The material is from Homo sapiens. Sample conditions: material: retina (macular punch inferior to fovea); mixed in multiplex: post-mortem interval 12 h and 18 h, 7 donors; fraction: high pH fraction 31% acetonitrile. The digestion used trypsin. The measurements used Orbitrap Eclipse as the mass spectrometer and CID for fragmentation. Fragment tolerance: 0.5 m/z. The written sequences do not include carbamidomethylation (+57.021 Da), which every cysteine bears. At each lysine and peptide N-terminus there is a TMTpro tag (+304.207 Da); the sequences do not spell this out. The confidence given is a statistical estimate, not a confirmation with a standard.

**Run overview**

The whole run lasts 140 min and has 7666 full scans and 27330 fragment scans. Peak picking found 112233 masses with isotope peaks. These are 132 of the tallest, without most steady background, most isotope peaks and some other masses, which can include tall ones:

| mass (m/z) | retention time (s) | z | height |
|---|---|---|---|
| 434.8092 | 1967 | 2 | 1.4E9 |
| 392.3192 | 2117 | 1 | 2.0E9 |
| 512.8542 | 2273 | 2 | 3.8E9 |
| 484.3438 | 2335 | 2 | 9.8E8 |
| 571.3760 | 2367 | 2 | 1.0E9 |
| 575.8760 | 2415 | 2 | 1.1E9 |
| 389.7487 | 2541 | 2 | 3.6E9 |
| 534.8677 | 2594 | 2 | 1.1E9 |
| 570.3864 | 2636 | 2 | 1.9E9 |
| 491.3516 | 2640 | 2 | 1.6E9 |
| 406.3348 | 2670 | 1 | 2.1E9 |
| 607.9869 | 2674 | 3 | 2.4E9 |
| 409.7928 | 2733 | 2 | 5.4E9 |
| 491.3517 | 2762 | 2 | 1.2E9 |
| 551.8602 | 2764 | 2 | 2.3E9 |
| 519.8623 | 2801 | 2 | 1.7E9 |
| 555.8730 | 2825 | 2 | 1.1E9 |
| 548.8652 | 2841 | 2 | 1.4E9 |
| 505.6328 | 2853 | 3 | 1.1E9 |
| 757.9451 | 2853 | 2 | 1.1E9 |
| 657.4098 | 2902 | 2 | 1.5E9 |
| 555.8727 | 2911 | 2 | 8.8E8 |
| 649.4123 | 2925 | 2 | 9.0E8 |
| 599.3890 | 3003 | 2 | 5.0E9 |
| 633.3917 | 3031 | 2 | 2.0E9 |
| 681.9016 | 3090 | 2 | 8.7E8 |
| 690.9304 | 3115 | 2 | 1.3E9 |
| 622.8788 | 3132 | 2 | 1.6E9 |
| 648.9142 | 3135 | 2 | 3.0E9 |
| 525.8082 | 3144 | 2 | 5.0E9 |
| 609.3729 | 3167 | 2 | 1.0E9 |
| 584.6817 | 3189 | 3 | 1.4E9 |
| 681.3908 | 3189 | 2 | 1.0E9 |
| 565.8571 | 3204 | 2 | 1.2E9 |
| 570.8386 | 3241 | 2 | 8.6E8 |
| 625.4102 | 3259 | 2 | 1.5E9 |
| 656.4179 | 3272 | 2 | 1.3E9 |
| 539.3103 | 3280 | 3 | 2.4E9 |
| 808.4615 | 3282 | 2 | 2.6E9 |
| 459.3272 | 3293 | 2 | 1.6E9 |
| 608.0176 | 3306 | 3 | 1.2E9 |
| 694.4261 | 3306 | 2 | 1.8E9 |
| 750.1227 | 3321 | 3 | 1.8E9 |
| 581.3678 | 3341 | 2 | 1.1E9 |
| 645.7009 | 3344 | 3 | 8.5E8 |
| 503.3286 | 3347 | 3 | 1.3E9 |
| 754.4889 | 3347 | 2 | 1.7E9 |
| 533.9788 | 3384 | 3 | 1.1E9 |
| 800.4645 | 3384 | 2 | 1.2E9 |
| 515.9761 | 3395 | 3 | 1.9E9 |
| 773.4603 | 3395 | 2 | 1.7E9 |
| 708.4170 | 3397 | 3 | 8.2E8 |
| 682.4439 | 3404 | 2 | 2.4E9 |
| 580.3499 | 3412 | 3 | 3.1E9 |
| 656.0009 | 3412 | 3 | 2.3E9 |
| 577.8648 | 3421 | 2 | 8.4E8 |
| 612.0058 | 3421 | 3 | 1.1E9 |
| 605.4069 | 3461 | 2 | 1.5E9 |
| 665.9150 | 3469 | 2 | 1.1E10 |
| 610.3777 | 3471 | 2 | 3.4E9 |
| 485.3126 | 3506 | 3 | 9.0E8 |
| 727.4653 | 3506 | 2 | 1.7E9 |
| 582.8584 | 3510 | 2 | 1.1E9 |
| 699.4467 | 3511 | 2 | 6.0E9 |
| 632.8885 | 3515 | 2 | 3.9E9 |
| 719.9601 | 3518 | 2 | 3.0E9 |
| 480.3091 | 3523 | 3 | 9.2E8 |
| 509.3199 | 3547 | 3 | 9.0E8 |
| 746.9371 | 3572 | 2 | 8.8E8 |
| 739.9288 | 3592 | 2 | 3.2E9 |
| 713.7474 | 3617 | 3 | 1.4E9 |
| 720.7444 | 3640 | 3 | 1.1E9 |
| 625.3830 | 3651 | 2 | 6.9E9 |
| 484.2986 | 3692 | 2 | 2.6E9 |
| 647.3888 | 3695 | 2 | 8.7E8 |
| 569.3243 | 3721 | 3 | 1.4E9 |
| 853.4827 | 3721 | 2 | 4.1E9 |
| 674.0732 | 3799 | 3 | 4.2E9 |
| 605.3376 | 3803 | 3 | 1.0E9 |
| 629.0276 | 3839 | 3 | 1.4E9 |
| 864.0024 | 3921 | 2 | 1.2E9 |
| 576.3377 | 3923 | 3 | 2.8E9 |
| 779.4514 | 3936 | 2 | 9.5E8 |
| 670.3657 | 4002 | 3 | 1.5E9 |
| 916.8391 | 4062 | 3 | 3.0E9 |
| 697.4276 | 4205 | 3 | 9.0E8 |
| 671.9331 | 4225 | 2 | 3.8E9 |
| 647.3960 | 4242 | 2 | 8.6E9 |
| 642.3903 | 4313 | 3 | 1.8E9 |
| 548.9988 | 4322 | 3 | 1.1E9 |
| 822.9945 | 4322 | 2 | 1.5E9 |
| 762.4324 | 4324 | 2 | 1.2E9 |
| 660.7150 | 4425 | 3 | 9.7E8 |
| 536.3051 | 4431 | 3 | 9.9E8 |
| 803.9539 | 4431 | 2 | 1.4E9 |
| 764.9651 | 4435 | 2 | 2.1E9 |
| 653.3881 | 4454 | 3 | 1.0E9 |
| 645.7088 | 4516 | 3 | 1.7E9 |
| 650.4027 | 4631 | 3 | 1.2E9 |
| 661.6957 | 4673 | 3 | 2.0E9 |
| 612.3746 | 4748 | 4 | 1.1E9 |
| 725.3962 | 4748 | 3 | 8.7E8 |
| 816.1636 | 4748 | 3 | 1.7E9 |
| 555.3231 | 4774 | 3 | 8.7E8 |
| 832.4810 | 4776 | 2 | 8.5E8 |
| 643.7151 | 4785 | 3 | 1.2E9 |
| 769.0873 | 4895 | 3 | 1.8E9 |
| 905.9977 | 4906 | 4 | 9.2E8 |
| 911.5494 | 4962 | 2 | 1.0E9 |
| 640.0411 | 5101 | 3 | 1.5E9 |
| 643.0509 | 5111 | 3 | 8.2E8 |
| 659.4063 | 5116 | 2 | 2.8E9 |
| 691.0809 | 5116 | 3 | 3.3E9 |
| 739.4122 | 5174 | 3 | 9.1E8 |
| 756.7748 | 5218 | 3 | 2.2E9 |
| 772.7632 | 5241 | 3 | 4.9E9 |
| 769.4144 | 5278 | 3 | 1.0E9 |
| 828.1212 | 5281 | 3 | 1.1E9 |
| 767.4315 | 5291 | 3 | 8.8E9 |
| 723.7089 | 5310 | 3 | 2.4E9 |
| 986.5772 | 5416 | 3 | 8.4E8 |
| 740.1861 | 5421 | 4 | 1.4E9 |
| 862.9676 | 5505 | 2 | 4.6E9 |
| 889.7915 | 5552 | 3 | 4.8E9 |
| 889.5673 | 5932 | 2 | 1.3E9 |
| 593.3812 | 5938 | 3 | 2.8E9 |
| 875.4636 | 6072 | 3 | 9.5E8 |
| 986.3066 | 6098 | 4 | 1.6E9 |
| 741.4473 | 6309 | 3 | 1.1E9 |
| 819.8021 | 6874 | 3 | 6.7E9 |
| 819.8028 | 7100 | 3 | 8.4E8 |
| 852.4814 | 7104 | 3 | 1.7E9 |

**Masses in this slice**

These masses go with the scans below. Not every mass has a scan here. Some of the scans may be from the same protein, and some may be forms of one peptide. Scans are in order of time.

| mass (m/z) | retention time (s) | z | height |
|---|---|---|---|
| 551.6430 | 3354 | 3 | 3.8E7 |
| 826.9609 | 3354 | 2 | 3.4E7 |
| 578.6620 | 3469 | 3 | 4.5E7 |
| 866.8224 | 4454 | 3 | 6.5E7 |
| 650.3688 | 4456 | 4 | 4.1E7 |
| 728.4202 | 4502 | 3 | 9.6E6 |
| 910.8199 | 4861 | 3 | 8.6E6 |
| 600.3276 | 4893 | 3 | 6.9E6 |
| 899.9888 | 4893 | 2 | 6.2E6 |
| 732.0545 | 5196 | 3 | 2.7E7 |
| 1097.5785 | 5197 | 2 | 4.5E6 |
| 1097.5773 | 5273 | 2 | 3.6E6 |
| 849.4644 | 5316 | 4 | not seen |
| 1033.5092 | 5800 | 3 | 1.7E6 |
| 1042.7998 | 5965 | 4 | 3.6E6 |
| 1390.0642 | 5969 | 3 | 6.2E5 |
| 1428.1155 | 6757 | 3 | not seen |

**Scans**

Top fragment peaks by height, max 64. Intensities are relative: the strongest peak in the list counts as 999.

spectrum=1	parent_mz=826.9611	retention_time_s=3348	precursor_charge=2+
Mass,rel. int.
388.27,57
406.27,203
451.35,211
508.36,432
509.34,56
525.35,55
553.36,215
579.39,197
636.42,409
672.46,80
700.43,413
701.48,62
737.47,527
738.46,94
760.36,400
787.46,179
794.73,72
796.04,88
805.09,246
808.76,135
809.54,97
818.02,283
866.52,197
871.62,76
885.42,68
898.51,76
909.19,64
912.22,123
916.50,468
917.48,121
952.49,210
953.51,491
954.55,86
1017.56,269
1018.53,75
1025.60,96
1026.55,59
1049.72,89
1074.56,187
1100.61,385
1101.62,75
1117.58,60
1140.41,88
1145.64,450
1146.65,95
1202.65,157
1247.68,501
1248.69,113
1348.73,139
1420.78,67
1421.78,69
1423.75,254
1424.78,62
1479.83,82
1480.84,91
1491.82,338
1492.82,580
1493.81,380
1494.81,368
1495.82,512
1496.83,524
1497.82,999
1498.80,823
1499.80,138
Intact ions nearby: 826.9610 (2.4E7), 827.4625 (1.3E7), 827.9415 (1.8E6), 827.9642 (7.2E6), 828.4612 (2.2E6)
First choice: TFFSETGAGK [confident, 99%]
From: Tubulin alpha-1B chain (TUBA1B, P68363) (or a close relative)
Fragment ions: 406.27 -> b1; 451.35 -> y1; 508.36 -> y2; 509.34 -> y2 isotope; 525.35 -> a2; 553.36 -> b2; 579.39 -> y3; 636.42 -> y4; 672.46 -> a3; 700.43 -> b3; 701.48 -> b3 isotope; 737.47 -> y5; 738.46 -> y5 isotope; 787.46 -> b4; 818.02 -> prec-H2O^2; 866.52 -> y6; 898.51 -> b5-H2O; 916.50 -> b5; 917.48 -> b5 isotope; 953.51 -> y7; 954.55 -> y7 isotope; 1017.56 -> b6; 1018.53 -> b6 isotope; 1074.56 -> b7; 1100.61 -> y8; 1101.62 -> y8 isotope; 1117.58 -> a8; 1145.64 -> b8; 1146.65 -> b8 isotope; 1202.65 -> b9; 1247.68 -> y9; 1248.69 -> y9 isotope

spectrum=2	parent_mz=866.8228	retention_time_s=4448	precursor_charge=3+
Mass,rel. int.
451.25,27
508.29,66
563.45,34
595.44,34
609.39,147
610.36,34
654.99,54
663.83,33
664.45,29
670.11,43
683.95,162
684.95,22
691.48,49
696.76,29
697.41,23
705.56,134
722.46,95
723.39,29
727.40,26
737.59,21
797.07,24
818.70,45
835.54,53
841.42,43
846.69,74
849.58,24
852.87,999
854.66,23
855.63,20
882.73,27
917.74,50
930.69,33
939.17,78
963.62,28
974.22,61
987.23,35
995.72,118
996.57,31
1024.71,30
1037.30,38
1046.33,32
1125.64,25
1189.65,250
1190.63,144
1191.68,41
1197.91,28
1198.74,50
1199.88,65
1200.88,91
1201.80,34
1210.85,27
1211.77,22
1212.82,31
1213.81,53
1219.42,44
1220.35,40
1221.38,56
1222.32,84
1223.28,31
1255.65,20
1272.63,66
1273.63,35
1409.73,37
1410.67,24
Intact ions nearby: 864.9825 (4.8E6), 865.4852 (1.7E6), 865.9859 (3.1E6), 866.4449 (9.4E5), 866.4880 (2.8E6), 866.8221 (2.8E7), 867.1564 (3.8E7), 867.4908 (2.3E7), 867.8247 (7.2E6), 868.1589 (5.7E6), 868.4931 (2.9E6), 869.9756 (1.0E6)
First choice: TGTYRQ[Deamidated]LFHPEQLITGK [probable, 95%]
From: Tubulin alpha-1B chain (TUBA1B, P68363) (or a close relative)
Fragment ions: 451.25 -> y1; 508.29 -> y2; 595.44 -> y8^2; 609.39 -> y3; 610.36 -> y3 isotope; 663.83 -> y9^2; 705.56 -> b9^2; 722.46 -> y4; 723.39 -> y4 isotope; 727.40 -> b4; 737.59 -> y10^2; 835.54 -> y5; 939.17 -> b13^2; 963.62 -> y6; 995.72 -> b14^2; 1125.64 -> b7; 1189.65 -> y8; 1190.63 -> y8 isotope; 1255.65 -> b8-NH3; 1272.63 -> b8; 1273.63 -> b8 isotope; 1409.73 -> b9; 1410.67 -> b9 isotope

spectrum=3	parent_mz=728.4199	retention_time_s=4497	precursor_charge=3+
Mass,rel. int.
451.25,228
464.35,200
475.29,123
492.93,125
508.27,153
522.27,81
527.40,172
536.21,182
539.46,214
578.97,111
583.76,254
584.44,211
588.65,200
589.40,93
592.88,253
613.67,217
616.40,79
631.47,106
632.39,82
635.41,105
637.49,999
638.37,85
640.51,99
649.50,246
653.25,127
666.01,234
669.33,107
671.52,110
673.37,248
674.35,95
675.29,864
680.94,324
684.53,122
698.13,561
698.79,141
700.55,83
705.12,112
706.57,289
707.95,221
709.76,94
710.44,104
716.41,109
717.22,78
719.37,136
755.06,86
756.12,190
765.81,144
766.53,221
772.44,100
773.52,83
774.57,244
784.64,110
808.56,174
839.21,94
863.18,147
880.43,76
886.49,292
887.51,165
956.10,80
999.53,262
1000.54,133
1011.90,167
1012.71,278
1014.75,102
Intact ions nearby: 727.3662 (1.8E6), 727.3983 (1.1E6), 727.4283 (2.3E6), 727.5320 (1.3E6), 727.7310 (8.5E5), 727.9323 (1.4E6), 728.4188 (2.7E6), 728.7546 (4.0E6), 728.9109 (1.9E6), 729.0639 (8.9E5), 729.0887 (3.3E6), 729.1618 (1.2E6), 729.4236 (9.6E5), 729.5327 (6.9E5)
First choice: ALVSHN[Deamidated]GSLINVGSLLQR [probable, 95%]
From: Cell cycle and apoptosis regulator protein 2 (CCAR2, Q8N163)
Fragment ions: 464.35 -> b6^2; 492.93 -> b7^2; 592.88 -> b9^2; 616.40 -> y5; 649.50 -> b10^2; 673.37 -> y6; 674.35 -> y6 isotope; 675.29 -> b4; 706.57 -> b11^2; 755.06 -> y14^2; 756.12 -> b12^2; 772.44 -> y7; 784.64 -> b13^2; 886.49 -> y8; 887.51 -> y8 isotope; 999.53 -> y9; 1000.54 -> y9 isotope

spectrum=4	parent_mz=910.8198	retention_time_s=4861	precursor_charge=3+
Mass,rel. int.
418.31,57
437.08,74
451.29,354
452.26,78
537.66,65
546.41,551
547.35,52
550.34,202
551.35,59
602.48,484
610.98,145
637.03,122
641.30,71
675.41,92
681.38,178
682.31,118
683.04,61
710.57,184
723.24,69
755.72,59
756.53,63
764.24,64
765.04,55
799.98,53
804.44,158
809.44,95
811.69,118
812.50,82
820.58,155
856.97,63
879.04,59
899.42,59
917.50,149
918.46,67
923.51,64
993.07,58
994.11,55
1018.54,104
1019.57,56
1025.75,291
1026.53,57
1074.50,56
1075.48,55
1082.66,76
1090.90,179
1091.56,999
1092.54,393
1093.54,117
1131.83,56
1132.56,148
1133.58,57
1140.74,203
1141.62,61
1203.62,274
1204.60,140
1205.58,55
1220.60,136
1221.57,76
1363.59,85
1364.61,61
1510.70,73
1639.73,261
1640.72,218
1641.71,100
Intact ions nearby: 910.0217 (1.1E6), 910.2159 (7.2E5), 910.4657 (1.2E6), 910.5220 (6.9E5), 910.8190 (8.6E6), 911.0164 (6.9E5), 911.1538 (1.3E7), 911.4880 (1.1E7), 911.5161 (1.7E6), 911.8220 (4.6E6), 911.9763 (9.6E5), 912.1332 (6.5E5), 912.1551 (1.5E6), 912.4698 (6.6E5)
First choice: LSVAEITNACFEPANQMVK [confident, 99%]
From: Tubulin alpha-1B chain (TUBA1B, P68363) (or a close relative)
Fragment ions: 418.31 -> b1; 451.29 -> y1; 452.26 -> y1 isotope; 546.41 -> y7^2; 550.34 -> y2; 551.35 -> y2 isotope; 602.48 -> b9^2; 610.98 -> y8^2; 675.41 -> b4; 681.38 -> y3; 764.24 -> y10^2; 799.98 -> y11^2; 804.44 -> b5; 809.44 -> y4; 820.58 -> b12^2; 856.97 -> y12^2; 917.50 -> b6; 918.46 -> b6 isotope; 923.51 -> y5; 1018.54 -> b7; 1025.75 -> b16^2; 1074.50 -> y7-NH3; 1090.90 -> b17^2; 1091.56 -> y7; 1092.54 -> y7 isotope; 1132.56 -> b8; 1133.58 -> b8 isotope; 1140.74 -> b18^2; 1203.62 -> b9; 1204.60 -> b9 isotope; 1220.60 -> y8; 1221.57 -> y8 isotope; 1363.59 -> b10; 1364.61 -> b10 isotope; 1510.70 -> b11; 1639.73 -> b12; 1640.72 -> b12 isotope

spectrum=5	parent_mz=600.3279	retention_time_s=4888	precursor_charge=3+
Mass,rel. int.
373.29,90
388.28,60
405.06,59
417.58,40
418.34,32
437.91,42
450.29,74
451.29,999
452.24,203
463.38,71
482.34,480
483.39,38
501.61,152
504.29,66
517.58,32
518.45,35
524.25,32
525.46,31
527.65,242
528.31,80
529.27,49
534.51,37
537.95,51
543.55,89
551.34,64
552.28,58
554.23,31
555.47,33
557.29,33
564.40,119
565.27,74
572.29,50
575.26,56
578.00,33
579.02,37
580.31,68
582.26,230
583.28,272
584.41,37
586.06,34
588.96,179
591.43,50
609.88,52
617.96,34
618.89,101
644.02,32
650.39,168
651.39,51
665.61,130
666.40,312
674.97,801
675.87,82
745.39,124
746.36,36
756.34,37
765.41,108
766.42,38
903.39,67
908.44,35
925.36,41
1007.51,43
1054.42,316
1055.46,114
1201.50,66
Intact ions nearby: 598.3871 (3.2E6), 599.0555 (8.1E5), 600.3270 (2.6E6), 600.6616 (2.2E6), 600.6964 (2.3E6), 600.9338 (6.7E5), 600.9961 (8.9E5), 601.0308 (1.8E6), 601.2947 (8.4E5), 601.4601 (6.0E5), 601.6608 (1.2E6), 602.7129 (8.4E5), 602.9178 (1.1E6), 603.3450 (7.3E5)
First choice: FVVDCEFFK [confident, 99%]
From: GPI inositol-deacylase (PGAP1, Q75T13)
Fragment ions: 373.29 -> y3^2; 437.91 -> y4^2; 451.29 -> y1; 463.38 -> b5^2; 527.65 -> b6^2; 551.34 -> b2; 575.26 -> y6^2; 580.31 -> y2-H2O; 650.39 -> b3; 651.39 -> b3 isotope; 674.97 -> b8^2; 745.39 -> y3; 746.36 -> y3 isotope; 765.41 -> b4; 766.42 -> b4 isotope; 925.36 -> b5; 1054.42 -> b6; 1055.46 -> b6 isotope; 1201.50 -> b7

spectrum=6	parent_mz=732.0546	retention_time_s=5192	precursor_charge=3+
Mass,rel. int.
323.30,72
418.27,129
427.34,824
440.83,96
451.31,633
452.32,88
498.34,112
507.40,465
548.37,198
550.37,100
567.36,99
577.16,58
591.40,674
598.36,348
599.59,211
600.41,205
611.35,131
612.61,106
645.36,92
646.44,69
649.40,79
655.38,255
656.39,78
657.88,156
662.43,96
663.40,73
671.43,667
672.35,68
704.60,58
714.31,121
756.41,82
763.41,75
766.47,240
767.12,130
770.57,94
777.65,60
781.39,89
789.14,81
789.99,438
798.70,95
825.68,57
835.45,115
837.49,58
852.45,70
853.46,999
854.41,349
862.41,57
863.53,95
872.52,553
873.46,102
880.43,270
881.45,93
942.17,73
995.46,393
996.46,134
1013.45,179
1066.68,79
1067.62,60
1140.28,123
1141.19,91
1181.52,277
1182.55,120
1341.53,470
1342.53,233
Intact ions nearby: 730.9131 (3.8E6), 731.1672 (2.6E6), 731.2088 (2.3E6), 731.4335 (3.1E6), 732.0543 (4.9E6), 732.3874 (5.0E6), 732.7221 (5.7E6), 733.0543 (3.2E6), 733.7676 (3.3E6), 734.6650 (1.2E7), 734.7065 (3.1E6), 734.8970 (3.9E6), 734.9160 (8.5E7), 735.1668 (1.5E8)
First choice: SIQ[Deamidated]FVDWCPTGFK [probable, 95%]
From: Tubulin alpha-1B chain (TUBA1B, P68363) (or a close relative)
Fragment ions: 427.34 -> y5^2; 440.83 -> b5^2; 451.31 -> y1; 452.32 -> y1 isotope; 498.34 -> b6^2 or y6-H2O^2; 507.40 -> y6^2; 591.40 -> b7^2; 598.36 -> y2; 655.38 -> y3; 656.39 -> y3 isotope; 657.88 -> y8^2; 662.43 -> b8-H2O^2; 671.43 -> b8^2; 756.41 -> y4; 763.41 -> b4-H2O; 770.57 -> b10^2; 781.39 -> b4; 789.99 -> b11-H2O^2; 798.70 -> b11^2; 835.45 -> y5-H2O; 852.45 -> a5; 853.46 -> y5; 854.41 -> y5 isotope; 862.41 -> b5-H2O; 872.52 -> b12^2; 880.43 -> b5; 881.45 -> b5 isotope; 995.46 -> b6; 996.46 -> b6 isotope; 1013.45 -> y6; 1181.52 -> b7; 1182.55 -> b7 isotope; 1341.53 -> b8; 1342.53 -> b8 isotope

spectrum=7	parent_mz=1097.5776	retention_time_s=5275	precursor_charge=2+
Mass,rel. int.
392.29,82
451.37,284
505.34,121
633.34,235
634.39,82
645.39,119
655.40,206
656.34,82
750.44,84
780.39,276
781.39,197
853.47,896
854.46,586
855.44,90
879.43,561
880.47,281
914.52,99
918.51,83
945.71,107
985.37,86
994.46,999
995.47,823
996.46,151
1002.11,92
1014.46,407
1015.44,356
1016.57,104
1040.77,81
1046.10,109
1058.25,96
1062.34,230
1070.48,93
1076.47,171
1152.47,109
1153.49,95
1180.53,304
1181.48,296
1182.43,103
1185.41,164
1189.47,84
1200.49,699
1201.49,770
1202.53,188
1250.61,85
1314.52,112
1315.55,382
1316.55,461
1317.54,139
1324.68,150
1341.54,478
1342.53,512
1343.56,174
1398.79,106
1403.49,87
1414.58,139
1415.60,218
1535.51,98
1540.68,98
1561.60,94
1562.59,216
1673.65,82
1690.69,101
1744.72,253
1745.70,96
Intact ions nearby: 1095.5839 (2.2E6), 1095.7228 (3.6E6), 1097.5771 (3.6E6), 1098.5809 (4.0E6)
First choice: not identified

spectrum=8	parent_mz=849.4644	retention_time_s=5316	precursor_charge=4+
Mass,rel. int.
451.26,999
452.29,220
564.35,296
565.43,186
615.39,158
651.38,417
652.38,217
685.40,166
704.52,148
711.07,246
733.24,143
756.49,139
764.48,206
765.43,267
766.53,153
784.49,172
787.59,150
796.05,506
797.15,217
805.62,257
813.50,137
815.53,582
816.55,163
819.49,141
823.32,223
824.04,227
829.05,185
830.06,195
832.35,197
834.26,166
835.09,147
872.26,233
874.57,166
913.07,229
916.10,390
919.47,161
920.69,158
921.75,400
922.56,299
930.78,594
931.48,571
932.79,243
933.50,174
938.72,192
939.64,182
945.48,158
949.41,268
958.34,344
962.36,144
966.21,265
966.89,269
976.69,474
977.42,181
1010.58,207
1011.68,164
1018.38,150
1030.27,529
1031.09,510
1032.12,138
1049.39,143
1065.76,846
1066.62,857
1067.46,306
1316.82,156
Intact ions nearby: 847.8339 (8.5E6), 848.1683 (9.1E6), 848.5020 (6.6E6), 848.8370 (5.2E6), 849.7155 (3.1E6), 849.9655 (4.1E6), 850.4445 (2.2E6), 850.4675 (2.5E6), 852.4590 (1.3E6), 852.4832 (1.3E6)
First choice: LHIPWSYEDSLTIAQAPSSTEISLK [probable, 90%]
From: GPI inositol-deacylase (PGAP1, Q75T13)
Fragment ions: 451.26 -> y1; 452.29 -> y1 isotope; 564.35 -> y2; 651.38 -> y3; 652.38 -> y3 isotope; 764.48 -> y4; 765.43 -> b4; 766.53 -> b4 isotope; 930.78 -> b13^2; 933.50 -> b5-H2O; 966.21 -> b14^2; 1030.27 -> b15^2; 1065.76 -> b16^2

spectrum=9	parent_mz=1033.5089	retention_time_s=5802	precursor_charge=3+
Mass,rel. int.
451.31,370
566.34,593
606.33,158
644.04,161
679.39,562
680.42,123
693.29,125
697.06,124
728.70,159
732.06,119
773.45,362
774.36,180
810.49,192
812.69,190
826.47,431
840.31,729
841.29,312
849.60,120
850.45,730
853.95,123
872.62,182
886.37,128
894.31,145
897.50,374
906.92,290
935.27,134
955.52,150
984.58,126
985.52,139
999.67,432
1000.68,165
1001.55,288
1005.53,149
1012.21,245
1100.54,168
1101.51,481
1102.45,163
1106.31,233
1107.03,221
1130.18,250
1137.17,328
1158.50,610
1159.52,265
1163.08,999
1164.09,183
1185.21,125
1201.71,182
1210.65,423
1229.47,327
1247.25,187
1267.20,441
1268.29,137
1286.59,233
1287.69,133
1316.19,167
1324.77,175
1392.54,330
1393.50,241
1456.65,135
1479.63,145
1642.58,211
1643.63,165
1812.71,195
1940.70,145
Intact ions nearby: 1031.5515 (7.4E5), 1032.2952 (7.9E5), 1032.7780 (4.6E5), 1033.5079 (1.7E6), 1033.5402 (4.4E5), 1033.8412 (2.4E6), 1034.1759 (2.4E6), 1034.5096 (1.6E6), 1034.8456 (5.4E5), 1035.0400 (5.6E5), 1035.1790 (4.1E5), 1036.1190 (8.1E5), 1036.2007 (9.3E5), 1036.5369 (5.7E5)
First choice: DWSFPYEYSYGLQGGM[Oxidation]AFLDK [confident, 99%]
From: Atlastin-3 (ATL3, Q6DD88)
Fragment ions: 451.31 -> y1; 566.34 -> y2; 606.33 -> b2; 644.04 -> y9^2; 679.39 -> y3; 680.42 -> y3 isotope; 693.29 -> b3; 728.70 -> y11^2; 810.49 -> y12^2; 826.47 -> y4; 840.31 -> b4; 841.29 -> b4 isotope; 850.45 -> b11^2; 853.95 -> y13^2; 897.50 -> y5; 906.92 -> b12^2; 935.27 -> y14^2; 999.67 -> b14^2; 1100.54 -> b6; 1101.51 -> y7; 1102.45 -> y7 isotope; 1130.18 -> y17^2; 1137.17 -> b17^2; 1158.50 -> y8; 1159.52 -> y8 isotope; 1201.71 -> b18-H2O^2; 1210.65 -> b18^2; 1229.47 -> b7; 1247.25 -> y19^2; 1267.20 -> b19^2; 1286.59 -> y9; 1287.69 -> y9 isotope; 1324.77 -> b20^2; 1392.54 -> b8; 1393.50 -> b8 isotope; 1456.65 -> y11; 1479.63 -> b9; 1642.58 -> b10; 1643.63 -> b10 isotope; 1812.71 -> b12; 1940.70 -> b13

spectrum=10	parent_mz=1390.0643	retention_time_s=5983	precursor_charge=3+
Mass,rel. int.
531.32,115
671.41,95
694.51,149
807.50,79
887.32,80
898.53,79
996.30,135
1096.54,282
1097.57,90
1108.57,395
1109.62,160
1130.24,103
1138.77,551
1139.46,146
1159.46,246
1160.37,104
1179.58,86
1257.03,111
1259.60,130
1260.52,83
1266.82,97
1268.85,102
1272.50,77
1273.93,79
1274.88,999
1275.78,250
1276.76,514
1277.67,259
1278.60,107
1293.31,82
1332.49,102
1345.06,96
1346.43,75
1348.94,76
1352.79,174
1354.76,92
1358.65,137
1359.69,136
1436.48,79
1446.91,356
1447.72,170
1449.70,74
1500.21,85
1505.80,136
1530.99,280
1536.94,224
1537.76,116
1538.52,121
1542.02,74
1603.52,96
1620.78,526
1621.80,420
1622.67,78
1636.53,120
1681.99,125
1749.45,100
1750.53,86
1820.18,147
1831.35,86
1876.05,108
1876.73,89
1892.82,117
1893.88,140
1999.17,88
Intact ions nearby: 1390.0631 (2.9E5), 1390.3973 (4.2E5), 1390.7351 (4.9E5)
First choice: LIYISSDYVFDGTNPPYREEDIPAPLNLYGK [confident, 99%]
From: Methionine adenosyltransferase 2 subunit beta (MAT2B, Q9NZL9)
Fragment ions: 531.32 -> b2; 671.41 -> y3; 694.51 -> b3; 807.50 -> b4; 898.53 -> y5; 1096.54 -> b7; 1097.57 -> b7 isotope; 1108.57 -> y7; 1109.62 -> y7 isotope; 1138.77 -> y17^2; 1179.58 -> y8; 1259.60 -> b8; 1260.52 -> b8 isotope; 1274.88 -> y20^2; 1276.76 -> y9; 1277.67 -> y9 isotope; 1332.49 -> b20^2 or y21^2; 1358.65 -> b9; 1359.69 -> b9 isotope; 1446.91 -> b22^2; 1505.80 -> b10; 1530.99 -> b24^2; 1536.94 -> y24^2; 1620.78 -> b11; 1621.80 -> b11 isotope; 1749.45 -> b28^2; 1831.35 -> b29^2; 1876.05 -> y30^2; 1892.82 -> b14; 1893.88 -> b14 isotope

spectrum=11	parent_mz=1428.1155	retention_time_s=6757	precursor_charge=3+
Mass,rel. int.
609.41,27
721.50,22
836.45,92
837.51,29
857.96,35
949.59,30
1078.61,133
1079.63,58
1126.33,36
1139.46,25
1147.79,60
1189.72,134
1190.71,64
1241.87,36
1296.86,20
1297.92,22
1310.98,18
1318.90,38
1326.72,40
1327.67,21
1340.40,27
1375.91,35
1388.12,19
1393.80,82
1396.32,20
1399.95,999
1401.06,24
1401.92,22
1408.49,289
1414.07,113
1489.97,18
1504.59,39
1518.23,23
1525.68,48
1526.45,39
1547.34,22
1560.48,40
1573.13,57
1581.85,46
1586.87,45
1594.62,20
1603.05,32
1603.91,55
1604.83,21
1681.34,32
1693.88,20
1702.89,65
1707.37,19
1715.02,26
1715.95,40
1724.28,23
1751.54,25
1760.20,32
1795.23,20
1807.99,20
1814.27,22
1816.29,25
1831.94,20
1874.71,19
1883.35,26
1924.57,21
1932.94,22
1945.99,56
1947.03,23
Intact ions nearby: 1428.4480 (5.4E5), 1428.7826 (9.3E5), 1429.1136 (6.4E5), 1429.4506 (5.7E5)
First choice: AVFVDLEPTVIDEVRTGTYRQ[Deamidated]LFHPEQLITGK at M+1 [possible, 45%] / AVFVDLEPTVIDEVRTGTYRQLFHPEQ[Deamidated]LITGK at M+1 [unlikely, 30%] / AVFVDLEPTVIDEVRTGTYRQLFHPEQLITGK at M+2 [unlikely, 15%]
From: Tubulin alpha-1B chain (TUBA1B, P68363) (or a close relative)
Fragment ions (first sequence): 609.41 -> y3; 721.50 -> b4; 836.45 -> b5; 837.51 -> b5 isotope; 949.59 -> b6; 1078.61 -> b7; 1079.63 -> b7 isotope; 1189.72 -> y8; 1190.71 -> y8 isotope; 1326.72 -> y9; 1327.67 -> y9 isotope; 1586.87 -> y11; 1603.91 -> b12; 1604.83 -> b12 isotope; 1715.95 -> y12; 1831.94 -> b14

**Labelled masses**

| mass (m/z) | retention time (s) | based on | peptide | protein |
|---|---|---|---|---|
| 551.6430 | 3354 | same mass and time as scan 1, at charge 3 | TFFSETGAGK | TUBA1B (or a close relative) |
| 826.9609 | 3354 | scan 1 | TFFSETGAGK | TUBA1B (or a close relative) |
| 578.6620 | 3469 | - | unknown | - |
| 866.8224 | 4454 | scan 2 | TGTYRQ[Deamidated]LFHPEQLITGK | TUBA1B (or a close relative) |
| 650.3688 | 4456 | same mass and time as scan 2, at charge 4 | TGTYRQ[Deamidated]LFHPEQLITGK | TUBA1B (or a close relative) |
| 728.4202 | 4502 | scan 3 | ALVSHN[Deamidated]GSLINVGSLLQR | CCAR2 |
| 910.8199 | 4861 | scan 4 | LSVAEITNACFEPANQMVK | TUBA1B (or a close relative) |
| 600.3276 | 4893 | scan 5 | FVVDCEFFK | PGAP1 |
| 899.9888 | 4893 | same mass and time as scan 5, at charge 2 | FVVDCEFFK | PGAP1 |
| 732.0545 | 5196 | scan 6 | SIQ[Deamidated]FVDWCPTGFK | TUBA1B (or a close relative) |
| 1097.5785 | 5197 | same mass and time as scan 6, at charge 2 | SIQ[Deamidated]FVDWCPTGFK | TUBA1B (or a close relative) |
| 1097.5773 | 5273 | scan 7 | unknown | - |
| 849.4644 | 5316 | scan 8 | LHIPWSYEDSLTIAQAPSSTEISLK | PGAP1 |
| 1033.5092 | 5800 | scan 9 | DWSFPYEYSYGLQGGM[Oxidation]AFLDK | ATL3 |
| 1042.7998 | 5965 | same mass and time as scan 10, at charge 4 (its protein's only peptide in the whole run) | LIYISSDYVFDGTNPPYREEDIPAPLNLYGK | MAT2B (rests on one peptide) |
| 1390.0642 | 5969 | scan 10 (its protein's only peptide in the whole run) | LIYISSDYVFDGTNPPYREEDIPAPLNLYGK | MAT2B (rests on one peptide) |
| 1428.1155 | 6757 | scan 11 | AVFVDLEPTVIDEVRTGTYRQ[Deamidated]LFHPEQLITGK at M+1 (uncertain) | TUBA1B (or a close relative) |

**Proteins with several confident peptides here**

- Scans 1, 2, 4, 6 and 11: 5 peptides of Tubulin alpha-1B chain (TUBA1B, P68363). These scans cover residues 51-60, 65-96, 286-304 and 340-352 of its 451 residues. Each could also come from a close relative.
- Scans 5 and 8: 2 peptides of GPI inositol-deacylase (PGAP1, Q75T13). These scans cover residues 451-459 and 526-550 of its 922 residues.